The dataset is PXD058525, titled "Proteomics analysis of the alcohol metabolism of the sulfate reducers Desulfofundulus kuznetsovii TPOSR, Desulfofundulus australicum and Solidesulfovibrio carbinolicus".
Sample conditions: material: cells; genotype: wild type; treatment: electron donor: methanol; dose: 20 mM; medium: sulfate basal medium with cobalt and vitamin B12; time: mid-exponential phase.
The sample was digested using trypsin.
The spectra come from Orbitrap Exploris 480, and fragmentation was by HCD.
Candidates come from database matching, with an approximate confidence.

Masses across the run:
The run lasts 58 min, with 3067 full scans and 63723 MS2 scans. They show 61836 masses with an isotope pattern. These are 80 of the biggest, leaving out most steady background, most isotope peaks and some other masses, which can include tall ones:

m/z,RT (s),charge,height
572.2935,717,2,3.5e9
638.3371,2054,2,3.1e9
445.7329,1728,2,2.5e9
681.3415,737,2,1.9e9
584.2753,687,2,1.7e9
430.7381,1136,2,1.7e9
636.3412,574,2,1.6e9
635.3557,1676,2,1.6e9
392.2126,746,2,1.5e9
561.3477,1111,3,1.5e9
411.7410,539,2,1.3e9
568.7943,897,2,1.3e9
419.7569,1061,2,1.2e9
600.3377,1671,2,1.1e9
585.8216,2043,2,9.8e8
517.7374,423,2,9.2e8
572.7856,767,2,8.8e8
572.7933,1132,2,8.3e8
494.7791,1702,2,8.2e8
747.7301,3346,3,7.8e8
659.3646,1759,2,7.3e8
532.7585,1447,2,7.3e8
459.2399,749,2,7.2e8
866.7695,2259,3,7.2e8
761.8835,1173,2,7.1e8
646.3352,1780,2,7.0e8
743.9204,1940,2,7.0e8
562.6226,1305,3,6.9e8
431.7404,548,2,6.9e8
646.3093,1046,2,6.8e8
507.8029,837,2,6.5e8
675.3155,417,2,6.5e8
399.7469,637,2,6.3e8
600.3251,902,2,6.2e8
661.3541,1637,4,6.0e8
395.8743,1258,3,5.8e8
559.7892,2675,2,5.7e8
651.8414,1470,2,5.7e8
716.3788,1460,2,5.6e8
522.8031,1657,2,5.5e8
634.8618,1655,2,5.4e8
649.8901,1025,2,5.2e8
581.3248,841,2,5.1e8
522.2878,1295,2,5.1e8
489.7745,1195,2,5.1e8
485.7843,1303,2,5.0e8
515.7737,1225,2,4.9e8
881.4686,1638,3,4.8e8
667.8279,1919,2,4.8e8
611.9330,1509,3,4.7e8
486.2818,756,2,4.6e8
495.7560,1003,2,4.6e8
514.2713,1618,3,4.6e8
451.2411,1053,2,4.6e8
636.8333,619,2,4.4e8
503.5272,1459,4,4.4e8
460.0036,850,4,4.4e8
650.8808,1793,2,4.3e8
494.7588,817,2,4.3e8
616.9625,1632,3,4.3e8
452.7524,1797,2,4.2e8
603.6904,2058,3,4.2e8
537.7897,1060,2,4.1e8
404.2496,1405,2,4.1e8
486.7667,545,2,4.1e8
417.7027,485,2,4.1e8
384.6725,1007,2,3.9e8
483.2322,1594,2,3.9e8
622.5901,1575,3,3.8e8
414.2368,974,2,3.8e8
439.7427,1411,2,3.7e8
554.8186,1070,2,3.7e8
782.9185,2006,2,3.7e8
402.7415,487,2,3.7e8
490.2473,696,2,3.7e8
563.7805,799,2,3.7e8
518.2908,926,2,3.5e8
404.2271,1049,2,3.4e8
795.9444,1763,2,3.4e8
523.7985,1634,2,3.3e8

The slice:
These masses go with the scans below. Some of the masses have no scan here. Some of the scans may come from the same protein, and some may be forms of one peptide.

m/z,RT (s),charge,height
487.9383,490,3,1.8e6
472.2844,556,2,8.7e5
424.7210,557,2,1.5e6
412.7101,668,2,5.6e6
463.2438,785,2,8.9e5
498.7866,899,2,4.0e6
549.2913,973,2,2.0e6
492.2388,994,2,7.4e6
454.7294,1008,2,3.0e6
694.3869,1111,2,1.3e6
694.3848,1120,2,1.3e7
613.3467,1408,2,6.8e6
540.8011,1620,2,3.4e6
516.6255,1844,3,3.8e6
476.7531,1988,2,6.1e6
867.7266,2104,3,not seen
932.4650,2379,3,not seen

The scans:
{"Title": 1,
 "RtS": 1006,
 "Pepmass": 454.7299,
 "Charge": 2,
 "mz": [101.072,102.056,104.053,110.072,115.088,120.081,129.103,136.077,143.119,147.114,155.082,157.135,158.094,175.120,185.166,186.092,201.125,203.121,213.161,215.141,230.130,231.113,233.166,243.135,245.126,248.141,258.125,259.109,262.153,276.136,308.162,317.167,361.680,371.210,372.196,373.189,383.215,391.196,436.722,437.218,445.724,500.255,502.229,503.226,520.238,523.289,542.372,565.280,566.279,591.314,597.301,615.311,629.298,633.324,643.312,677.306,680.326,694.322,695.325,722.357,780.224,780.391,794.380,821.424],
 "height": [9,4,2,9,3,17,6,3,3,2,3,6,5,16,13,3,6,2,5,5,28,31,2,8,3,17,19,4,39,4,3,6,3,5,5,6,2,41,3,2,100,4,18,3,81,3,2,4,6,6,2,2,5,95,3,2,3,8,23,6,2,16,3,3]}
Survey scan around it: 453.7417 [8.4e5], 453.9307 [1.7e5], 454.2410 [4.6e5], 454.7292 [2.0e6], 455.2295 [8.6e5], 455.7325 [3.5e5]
Rank 1: QFLEESR 99%
Ion assignments: 175.120 (y1), 262.153 (y2), 391.196 (y3), 520.238 (y4), 633.324 (y5), 317.167 (y5++), 780.391 (y6), 276.136 (b2), 158.094 (y1-NH3), 245.126 (y2-NH3), 373.189 (y3-H2O), 502.229 (y4-H2O), 615.311 (y5-H2O), 308.162 (y5-H2O++), 258.125 (b2-H2O), 259.109 (b2-NH3), 371.210 (b3-H2O), 372.196 (b3-NH3), 500.255 (b4-H2O), 629.298 (b5-H2O), 101.072 (a1), 248.141 (a2), 445.724 (p-H2O++), 215.141 (internal LE-CO), 243.135 (internal LE), 102.056 (immonium E), 120.081 (immonium F)

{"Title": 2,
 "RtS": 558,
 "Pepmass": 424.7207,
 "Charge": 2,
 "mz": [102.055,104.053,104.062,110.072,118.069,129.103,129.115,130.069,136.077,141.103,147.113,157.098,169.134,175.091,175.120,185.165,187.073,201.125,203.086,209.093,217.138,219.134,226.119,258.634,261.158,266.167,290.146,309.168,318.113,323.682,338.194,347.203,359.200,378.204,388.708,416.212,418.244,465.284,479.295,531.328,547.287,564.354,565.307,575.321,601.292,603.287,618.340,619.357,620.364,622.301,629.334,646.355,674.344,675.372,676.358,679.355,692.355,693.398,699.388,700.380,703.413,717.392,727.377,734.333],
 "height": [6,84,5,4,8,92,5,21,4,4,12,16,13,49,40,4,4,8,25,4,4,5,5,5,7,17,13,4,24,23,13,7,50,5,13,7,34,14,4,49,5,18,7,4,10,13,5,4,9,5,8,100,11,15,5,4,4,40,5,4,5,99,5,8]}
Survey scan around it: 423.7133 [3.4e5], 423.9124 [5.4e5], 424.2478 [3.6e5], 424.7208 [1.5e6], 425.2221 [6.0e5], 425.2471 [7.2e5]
Rank 1: MADLKDR 95%
Ion assignments: 175.120 (y1), 290.146 (y2), 418.244 (y3), 531.328 (y4), 266.167 (y4++), 646.355 (y5), 323.682 (y5++), 717.392 (y6), 359.200 (y6++), 203.086 (b2), 318.113 (b3), 629.334 (y5-NH3), 699.388 (y6-H2O), 175.091 (a2), 416.212 (p-NH3++), 187.073 (internal AD), 104.053 (immonium M), 129.115 (immonium R)

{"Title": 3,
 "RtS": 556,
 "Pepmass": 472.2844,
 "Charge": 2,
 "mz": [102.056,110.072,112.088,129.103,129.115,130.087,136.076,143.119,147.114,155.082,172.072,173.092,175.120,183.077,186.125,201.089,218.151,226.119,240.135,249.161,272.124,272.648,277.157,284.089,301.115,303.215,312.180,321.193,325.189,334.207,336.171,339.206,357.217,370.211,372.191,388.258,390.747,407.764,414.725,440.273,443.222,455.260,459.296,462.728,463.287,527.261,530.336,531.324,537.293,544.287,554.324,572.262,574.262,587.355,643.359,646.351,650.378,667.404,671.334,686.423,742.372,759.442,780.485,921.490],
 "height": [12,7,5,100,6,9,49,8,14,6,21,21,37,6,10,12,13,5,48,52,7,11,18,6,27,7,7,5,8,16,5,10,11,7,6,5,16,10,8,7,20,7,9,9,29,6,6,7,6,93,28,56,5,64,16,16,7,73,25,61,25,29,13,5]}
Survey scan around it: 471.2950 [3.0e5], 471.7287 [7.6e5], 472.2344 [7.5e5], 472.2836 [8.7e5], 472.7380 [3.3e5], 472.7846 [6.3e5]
Rank 1: EKVGAAGIAK 99%
Ion assignments: 147.114 (y1), 218.151 (y2), 388.258 (y4), 459.296 (y5), 530.336 (y6), 587.355 (y7), 686.423 (y8), 407.764 (y9++), 357.217 (b3), 129.103 (y1-H2O), 130.087 (y1-NH3), 240.135 (b2-H2O), 339.206 (b3-H2O), 102.056 (a1)
Probably co-isolated: YLLNHKR [z=2] - 175.120 (y1), 277.157 (b2), 303.215 (y2), 440.273 (y3), 554.324 (y4), 667.404 (y5), 780.485 (y6)

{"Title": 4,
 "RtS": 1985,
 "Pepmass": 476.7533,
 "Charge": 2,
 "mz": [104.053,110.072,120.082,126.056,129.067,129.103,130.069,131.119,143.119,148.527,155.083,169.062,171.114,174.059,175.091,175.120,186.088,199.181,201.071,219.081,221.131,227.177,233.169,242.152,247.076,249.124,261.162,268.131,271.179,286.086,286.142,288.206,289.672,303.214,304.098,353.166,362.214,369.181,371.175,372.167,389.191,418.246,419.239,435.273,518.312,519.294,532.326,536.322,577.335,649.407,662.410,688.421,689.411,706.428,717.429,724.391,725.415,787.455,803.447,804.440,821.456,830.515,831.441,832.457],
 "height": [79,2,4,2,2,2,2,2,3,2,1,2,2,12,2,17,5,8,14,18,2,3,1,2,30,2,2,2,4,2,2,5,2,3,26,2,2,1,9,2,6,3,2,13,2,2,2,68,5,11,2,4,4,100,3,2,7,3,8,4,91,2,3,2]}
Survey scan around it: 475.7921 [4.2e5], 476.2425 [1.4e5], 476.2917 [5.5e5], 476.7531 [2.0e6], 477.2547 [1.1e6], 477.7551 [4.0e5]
Rank 1: MDGLTFLR 99%
Ion assignments: 175.120 (y1), 288.206 (y2), 435.273 (y3), 536.322 (y4), 649.407 (y5), 706.428 (y6), 821.456 (y7), 247.076 (b2), 304.098 (b3), 271.179 (y2-NH3), 418.246 (y3-NH3), 518.312 (y4-H2O), 519.294 (y4-NH3), 688.421 (y6-H2O), 803.447 (y7-H2O), 286.086 (b3-H2O), 219.081 (a2), 143.119 (internal GL-CO), 171.114 (internal GL), 221.131 (internal TF-CO), 249.124 (internal TF), 261.162 (internal FL), 286.142 (internal DGL), 104.053 (immonium M), 120.082 (immonium F)

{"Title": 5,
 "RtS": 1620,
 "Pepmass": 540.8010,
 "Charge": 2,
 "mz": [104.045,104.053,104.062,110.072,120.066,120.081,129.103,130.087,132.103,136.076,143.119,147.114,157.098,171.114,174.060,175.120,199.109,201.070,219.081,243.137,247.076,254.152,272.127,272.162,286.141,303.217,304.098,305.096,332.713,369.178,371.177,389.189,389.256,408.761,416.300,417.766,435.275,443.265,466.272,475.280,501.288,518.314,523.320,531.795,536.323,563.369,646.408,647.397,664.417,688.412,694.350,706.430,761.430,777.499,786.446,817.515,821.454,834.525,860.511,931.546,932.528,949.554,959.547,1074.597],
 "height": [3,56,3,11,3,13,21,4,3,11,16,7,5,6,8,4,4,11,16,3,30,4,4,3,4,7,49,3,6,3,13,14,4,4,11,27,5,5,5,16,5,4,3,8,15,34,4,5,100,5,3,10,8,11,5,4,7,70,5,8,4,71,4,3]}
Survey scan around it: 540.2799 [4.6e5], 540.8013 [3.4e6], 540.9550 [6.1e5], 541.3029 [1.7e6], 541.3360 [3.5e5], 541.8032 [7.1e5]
Compared with scan 4, this peptide measures about 128.10 Da heavier. Shared peaks include that scan's b2 and b3. Shifted by that mass: scan 4's y1 to 303.217 (y2 here), y2 to 416.300 (y3 here), y3 to 563.369 (y4 here), y4 to 664.417 (y5 here), y5 to 777.499 (y6 here).
Rank 1: MDGLTFLRK 99%
Ion assignments: 147.114 (y1), 303.217 (y2), 416.300 (y3), 563.369 (y4), 664.417 (y5), 332.713 (y5++), 777.499 (y6), 389.256 (y6++), 834.525 (y7), 417.766 (y7++), 949.554 (y8), 475.280 (y8++), 247.076 (b2), 304.098 (b3), 129.103 (y1-H2O), 130.087 (y1-NH3), 646.408 (y5-H2O), 647.397 (y5-NH3), 408.761 (y7-H2O++), 931.546 (y8-H2O), 932.528 (y8-NH3), 466.272 (y8-H2O++), 219.081 (a2), 531.795 (p-H2O++), 143.119 (internal GL-CO), 171.114 (internal GL), 254.152 (internal GLT-H2O), 272.162 (internal GLT), 286.141 (internal DGL), 518.314 (internal TFLR), 104.053 (immonium M), 120.081 (immonium F)

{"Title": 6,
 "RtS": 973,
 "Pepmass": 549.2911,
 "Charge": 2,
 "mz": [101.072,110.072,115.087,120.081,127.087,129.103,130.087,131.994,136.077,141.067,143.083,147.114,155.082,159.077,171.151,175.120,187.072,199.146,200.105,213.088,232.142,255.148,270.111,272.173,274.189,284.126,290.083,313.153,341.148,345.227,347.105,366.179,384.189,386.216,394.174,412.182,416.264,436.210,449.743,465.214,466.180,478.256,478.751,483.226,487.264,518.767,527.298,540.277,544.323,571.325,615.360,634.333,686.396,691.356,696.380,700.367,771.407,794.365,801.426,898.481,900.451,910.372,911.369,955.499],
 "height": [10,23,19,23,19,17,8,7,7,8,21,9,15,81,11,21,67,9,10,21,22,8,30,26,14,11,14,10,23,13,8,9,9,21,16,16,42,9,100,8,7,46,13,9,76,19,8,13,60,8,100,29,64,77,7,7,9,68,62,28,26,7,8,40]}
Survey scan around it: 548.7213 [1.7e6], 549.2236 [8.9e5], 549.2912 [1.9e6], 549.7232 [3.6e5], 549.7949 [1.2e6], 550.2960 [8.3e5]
Rank 1: AAGPDAAQALGR 99%
Ion assignments: 175.120 (y1), 232.142 (y2), 345.227 (y3), 416.264 (y4), 544.323 (y5), 615.360 (y6), 686.396 (y7), 801.426 (y8), 898.481 (y9), 449.743 (y9++), 955.499 (y10), 478.256 (y10++), 143.083 (b2), 200.105 (b3), 412.182 (b5), 483.226 (b6), 527.298 (y5-NH3), 394.174 (b5-H2O), 465.214 (b6-H2O), 115.087 (a2), 384.189 (a5), 127.087 (internal GP-CO), 155.082 (internal GP), 159.077 (internal DA-CO), 187.072 (internal DA), 213.088 (internal PD), 270.111 (internal GPD), 284.126 (internal PDA), 341.148 (internal AGPD), 101.072 (immonium Q)

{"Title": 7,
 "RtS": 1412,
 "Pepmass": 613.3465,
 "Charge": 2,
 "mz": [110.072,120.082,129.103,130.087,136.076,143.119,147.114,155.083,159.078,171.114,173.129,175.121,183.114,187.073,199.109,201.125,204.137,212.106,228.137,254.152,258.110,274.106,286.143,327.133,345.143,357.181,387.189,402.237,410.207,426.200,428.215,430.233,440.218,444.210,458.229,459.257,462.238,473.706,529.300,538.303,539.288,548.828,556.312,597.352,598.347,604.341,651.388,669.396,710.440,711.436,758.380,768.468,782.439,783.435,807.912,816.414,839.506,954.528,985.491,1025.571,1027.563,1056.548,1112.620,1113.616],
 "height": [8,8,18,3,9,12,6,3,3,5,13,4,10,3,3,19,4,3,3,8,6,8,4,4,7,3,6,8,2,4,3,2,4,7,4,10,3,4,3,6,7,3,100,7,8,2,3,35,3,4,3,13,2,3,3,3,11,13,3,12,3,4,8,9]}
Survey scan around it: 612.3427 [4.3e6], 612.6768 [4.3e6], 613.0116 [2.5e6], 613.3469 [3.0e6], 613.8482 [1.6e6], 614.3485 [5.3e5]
Rank 1: LSADAVLPGPTGK 99%
Ion assignments: 147.114 (y1), 204.137 (y2), 402.237 (y4), 459.257 (y5), 556.312 (y6), 669.396 (y7), 768.468 (y8), 839.506 (y9), 954.528 (y10), 1025.571 (y11), 1112.620 (y12), 201.125 (b2), 387.189 (b4), 458.229 (b5), 129.103 (y1-H2O), 130.087 (y1-NH3), 538.303 (y6-H2O), 651.388 (y7-H2O), 183.114 (b2-H2O), 254.152 (b3-H2O), 440.218 (b5-H2O), 539.288 (b6-H2O), 173.129 (a2), 430.233 (a5), 604.341 (p-H2O++), 143.119 (internal AV-CO), 155.083 (internal PG), 159.078 (internal SA), 171.114 (internal AV), 187.073 (internal AD), 199.109 (internal PT), 258.110 (internal ADA), 274.106 (internal SAD), 286.143 (internal DAV), 345.143 (internal SADA), 357.181 (internal ADAV), 410.207 (internal PGPTG), 1113.616 (y12 iso1)

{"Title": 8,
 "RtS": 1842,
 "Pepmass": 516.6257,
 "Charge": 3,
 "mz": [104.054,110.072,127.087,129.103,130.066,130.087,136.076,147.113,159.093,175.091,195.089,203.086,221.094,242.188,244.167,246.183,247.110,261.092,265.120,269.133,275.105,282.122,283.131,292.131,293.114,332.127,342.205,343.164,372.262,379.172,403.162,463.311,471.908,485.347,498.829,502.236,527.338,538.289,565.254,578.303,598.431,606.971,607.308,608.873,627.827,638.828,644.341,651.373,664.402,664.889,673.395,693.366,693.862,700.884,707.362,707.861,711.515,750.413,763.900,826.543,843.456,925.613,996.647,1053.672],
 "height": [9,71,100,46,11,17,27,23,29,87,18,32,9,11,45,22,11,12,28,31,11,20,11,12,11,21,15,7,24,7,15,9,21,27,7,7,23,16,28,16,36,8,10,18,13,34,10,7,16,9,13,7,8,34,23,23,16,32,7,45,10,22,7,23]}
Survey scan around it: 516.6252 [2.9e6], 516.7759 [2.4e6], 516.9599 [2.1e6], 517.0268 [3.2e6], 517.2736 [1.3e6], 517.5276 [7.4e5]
Rank 1: AMEYGAVDIILKPK 99%
Ion assignments: 147.113 (y1), 244.167 (y2), 372.262 (y3), 485.347 (y4), 598.431 (y5), 711.515 (y6), 826.543 (y7), 925.613 (y8), 463.311 (y8++), 996.647 (y9), 498.829 (y9++), 1053.672 (y10), 527.338 (y10++), 608.873 (y11++), 673.395 (y12++), 203.086 (b2), 332.127 (b3), 129.103 (y1-H2O), 130.087 (y1-NH3), 644.341 (b12-NH3++), 175.091 (a2), 292.131 (internal YGA), 342.205 (internal DII), 343.164 (internal GAVD), 104.054 (immonium M), 136.076 (immonium Y)
Probably co-isolated: HGSPWVIDRVEHLYEVK [z=4] - 195.089 (b2), 246.183 (y2), 282.122 (b3), 379.172 (b4), 538.289 (y4), 565.254 (b5), 651.373 (y5)

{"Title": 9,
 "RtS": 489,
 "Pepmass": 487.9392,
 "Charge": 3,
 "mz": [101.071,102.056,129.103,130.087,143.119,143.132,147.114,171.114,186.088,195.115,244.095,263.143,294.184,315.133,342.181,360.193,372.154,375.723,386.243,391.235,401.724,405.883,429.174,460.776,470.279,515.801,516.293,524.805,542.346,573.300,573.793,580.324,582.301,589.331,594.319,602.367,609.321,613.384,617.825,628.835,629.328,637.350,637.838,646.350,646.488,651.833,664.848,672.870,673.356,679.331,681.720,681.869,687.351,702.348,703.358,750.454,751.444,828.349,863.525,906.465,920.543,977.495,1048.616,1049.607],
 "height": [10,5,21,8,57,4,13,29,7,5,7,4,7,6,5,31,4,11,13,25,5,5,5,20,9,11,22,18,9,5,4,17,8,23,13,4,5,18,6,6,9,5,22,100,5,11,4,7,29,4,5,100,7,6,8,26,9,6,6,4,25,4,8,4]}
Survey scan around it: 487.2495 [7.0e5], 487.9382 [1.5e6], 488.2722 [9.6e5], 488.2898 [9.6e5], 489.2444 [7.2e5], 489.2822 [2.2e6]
Rank 1: VANEQGLHARPAAK 99%
Ion assignments: 147.114 (y1), 386.243 (y4), 542.346 (y5), 613.384 (y6), 750.454 (y7), 375.723 (y7++), 863.525 (y8), 920.543 (y9), 460.776 (y9++), 1048.616 (y10), 524.805 (y10++), 589.331 (y11++), 646.350 (y12++), 681.869 (y13++), 171.114 (b2), 129.103 (y1-H2O), 130.087 (y1-NH3), 516.293 (y10-NH3++), 580.324 (y11-H2O++), 637.350 (y12-H2O++), 637.838 (y12-NH3++), 672.870 (y13-H2O++), 673.356 (y13-NH3++), 143.119 (a2), 186.088 (internal AN), 244.095 (internal NE), 315.133 (internal ANE), 372.154 (internal NEQ), 429.174 (internal NEQG), 101.071 (immonium Q), 102.056 (immonium E)

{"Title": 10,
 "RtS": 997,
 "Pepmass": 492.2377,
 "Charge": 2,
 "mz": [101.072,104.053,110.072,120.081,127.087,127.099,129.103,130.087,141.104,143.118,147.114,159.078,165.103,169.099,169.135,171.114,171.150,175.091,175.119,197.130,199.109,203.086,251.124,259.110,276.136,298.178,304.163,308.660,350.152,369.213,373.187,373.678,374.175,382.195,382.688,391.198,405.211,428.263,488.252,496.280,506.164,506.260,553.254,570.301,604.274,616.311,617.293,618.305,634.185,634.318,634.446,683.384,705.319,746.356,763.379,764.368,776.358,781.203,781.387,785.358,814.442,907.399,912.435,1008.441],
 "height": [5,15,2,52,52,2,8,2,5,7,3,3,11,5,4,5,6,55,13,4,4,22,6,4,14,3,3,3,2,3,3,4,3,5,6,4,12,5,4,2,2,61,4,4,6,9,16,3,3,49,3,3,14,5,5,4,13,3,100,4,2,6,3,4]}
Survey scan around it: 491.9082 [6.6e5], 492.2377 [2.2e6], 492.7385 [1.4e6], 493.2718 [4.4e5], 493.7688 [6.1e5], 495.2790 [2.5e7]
Rank 1: AMFQTTER 99%
Ion assignments: 175.119 (y1), 304.163 (y2), 405.211 (y3), 506.260 (y4), 634.318 (y5), 781.387 (y6), 391.198 (y6++), 912.435 (y7), 203.086 (b2), 350.152 (b3), 488.252 (y4-H2O), 616.311 (y5-H2O), 617.293 (y5-NH3), 308.660 (y5-H2O++), 763.379 (y6-H2O), 764.368 (y6-NH3), 382.195 (y6-H2O++), 382.688 (y6-NH3++), 175.091 (a2), 276.136 (internal FQ), 101.072 (immonium Q), 104.053 (immonium M), 120.081 (immonium F)

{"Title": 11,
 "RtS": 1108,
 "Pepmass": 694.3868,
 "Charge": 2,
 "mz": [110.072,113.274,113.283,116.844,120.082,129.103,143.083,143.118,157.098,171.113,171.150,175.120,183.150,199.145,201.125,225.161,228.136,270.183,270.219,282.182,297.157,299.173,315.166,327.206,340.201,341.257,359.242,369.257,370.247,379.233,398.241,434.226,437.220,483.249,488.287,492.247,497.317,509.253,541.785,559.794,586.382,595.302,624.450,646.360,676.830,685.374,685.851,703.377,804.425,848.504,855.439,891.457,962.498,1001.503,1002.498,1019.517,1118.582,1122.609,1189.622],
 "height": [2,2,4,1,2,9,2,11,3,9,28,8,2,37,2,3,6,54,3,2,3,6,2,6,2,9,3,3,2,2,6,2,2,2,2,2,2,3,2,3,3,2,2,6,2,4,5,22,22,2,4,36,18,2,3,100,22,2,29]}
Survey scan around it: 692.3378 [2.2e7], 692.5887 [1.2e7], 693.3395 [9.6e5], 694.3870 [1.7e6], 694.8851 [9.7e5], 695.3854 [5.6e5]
Rank 1: VVAVGASTGGTEALR 99%
Ion assignments: 175.120 (y1), 359.242 (y3), 488.287 (y4), 646.360 (y6), 703.377 (y7), 804.425 (y8), 891.457 (y9), 962.498 (y10), 1019.517 (y11), 1118.582 (y12), 559.794 (y12++), 1189.622 (y13), 199.145 (b2), 270.183 (b3), 369.257 (b4), 497.317 (b6), 1001.503 (y11-H2O), 1002.498 (y11-NH3), 171.150 (a2), 341.257 (a4), 685.374 (p-H2O++), 129.103 (internal VG-CO), 143.118 (internal VA-CO), 157.098 (internal VG), 171.113 (internal VA), 228.136 (internal AVG), 299.173 (internal AVGA), 315.166 (internal VGAS), 327.206 (internal VAVG)

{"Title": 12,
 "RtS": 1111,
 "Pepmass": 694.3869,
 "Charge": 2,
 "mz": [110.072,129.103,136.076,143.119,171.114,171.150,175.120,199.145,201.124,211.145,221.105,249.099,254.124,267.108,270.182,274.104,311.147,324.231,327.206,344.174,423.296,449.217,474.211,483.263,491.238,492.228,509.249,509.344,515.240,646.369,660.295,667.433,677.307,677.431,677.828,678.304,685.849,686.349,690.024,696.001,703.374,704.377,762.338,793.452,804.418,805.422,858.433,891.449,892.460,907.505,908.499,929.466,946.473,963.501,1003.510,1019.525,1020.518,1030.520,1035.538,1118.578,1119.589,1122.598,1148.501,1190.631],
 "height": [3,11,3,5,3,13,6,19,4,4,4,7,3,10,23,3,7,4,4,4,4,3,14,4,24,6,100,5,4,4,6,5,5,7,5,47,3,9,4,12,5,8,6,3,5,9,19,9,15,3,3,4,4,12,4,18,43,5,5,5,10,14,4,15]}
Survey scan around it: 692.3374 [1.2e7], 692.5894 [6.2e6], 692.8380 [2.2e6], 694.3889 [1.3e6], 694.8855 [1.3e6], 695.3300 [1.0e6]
Same precursor as scan 11 and at about the same time. Shared peaks include that scan's b2, b3, y1, y7, y8, y9, y11 and y12.
Rank 1: VVAVGASTGGTEALR 99%
Ion assignments: 175.120 (y1), 703.374 (y7), 804.418 (y8), 891.449 (y9), 1019.525 (y11), 1118.578 (y12), 199.145 (b2), 270.182 (b3), 686.349 (y7-NH3), 171.150 (a2)

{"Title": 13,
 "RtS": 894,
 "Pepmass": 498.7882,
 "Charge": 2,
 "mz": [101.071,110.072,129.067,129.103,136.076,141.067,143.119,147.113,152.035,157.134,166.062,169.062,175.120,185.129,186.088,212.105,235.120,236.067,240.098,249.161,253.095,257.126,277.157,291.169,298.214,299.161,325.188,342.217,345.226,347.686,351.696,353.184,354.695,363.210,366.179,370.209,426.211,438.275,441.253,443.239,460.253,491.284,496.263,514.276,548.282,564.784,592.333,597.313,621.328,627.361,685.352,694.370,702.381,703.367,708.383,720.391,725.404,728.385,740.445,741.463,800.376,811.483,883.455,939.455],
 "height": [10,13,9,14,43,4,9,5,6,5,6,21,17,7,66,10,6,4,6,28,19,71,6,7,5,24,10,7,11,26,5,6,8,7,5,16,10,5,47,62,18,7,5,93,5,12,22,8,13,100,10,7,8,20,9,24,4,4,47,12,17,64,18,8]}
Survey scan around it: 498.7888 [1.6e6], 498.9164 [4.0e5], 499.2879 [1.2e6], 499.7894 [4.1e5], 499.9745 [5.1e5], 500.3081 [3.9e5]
Rank 1: GQALIAPGNR 99%
Ion assignments: 175.120 (y1), 443.239 (y4), 514.276 (y5), 627.361 (y6), 740.445 (y7), 811.483 (y8), 186.088 (b2), 257.126 (b3), 370.209 (b4), 426.211 (y4-NH3), 169.062 (b2-NH3), 240.098 (b3-NH3), 353.184 (b4-NH3), 342.217 (a4), 157.134 (internal AL-CO), 185.129 (internal AL), 298.214 (internal ALI), 101.071 (immonium Q)

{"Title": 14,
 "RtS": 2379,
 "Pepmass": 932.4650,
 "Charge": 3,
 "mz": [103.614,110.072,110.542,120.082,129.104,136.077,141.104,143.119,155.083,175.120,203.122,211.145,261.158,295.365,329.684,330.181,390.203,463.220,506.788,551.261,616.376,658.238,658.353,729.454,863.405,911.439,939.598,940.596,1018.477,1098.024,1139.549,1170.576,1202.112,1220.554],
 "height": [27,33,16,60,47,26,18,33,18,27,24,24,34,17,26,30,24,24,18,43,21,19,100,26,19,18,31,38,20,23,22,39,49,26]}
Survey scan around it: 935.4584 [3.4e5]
Rank 1: no reliable match

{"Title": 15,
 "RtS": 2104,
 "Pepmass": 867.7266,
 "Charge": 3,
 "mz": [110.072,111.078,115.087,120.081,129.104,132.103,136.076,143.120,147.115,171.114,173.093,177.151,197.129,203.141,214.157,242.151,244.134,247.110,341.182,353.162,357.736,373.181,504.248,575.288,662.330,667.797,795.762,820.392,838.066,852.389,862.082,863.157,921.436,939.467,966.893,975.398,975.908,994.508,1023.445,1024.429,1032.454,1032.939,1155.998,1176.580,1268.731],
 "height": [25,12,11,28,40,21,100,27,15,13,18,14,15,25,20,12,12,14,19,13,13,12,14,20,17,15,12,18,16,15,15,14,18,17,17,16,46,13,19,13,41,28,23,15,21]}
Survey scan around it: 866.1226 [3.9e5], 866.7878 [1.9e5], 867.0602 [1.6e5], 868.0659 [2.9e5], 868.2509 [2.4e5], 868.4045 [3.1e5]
Rank 1: no confident match

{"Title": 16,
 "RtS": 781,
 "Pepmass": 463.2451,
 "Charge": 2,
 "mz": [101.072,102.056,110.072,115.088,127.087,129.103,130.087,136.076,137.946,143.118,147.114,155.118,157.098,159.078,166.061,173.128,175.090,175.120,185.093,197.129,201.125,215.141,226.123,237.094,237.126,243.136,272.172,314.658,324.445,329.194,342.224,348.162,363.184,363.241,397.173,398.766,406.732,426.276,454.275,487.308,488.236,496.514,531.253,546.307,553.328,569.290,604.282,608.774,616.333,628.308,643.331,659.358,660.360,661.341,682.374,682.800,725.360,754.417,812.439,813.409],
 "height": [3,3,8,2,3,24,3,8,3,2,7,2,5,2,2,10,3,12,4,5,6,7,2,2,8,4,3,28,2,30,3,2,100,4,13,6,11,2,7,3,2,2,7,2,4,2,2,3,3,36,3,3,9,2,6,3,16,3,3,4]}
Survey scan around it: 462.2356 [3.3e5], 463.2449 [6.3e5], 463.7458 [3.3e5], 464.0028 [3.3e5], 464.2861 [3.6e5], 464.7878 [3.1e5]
Rank 1: LSPPSDPGR 85%
Ion assignments: 175.120 (y1), 329.194 (y3), 531.253 (y5), 628.308 (y6), 314.658 (y6++), 725.360 (y7), 363.184 (y7++), 201.125 (b2), 173.128 (a2), 157.098 (internal SP-CO), 185.093 (internal SP), 397.173 (internal PPSD)

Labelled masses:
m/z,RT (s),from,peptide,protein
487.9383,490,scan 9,VANEQGLHARPAAK,HPr family phosphocarrier protein (A0A4P6HQ07)
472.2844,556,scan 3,EKVGAAGIAK,Uncharacterized protein (A0A4P6HV09)
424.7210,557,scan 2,MADLKDR,Uncharacterized protein (A0A4P6HV09)
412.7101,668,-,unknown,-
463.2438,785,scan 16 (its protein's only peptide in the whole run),LSPPSDPGR,rimM (rests on one peptide)
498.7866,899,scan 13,GQALIAPGNR,cheB
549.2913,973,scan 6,AAGPDAAQALGR,HPr family phosphocarrier protein (A0A4P6HQ07)
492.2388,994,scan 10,AMFQTTER,cheB
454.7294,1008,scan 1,QFLEESR,cheB
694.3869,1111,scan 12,VVAVGASTGGTEALR,cheB
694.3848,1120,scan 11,VVAVGASTGGTEALR,cheB
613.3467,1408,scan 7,LSADAVLPGPTGK,cheB
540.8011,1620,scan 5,MDGLTFLRK,cheB
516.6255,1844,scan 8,AMEYGAVDIILKPK,cheB
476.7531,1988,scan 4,MDGLTFLR,cheB
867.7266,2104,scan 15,unknown,-
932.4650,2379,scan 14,unknown,-

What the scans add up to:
- Scans 1, 4, 5, 7, 8, 10, 11, 12 and 13: 8 peptides of Protein-glutamate methylesterase/protein-glutamine glutaminase (cheB, A0A4P6I1W9, Solidesulfovibrio carbinolicus). These scans cover residues 63-71, 97-110, 115-121, 151-186 and 237-246 of its 357 residues.
- Scans 2 and 3: 2 peptides of Uncharacterized protein (C3Y92_19735, A0A4P6HV09, Solidesulfovibrio carbinolicus). These scans cover residues 1-7 and 57-66 of its 224 residues.
- Scans 6 and 9: 2 peptides of HPr family phosphocarrier protein (C3Y92_16700, A0A4P6HQ07, Solidesulfovibrio carbinolicus). These scans cover residues 29-42 and 87-98 of its 108 residues.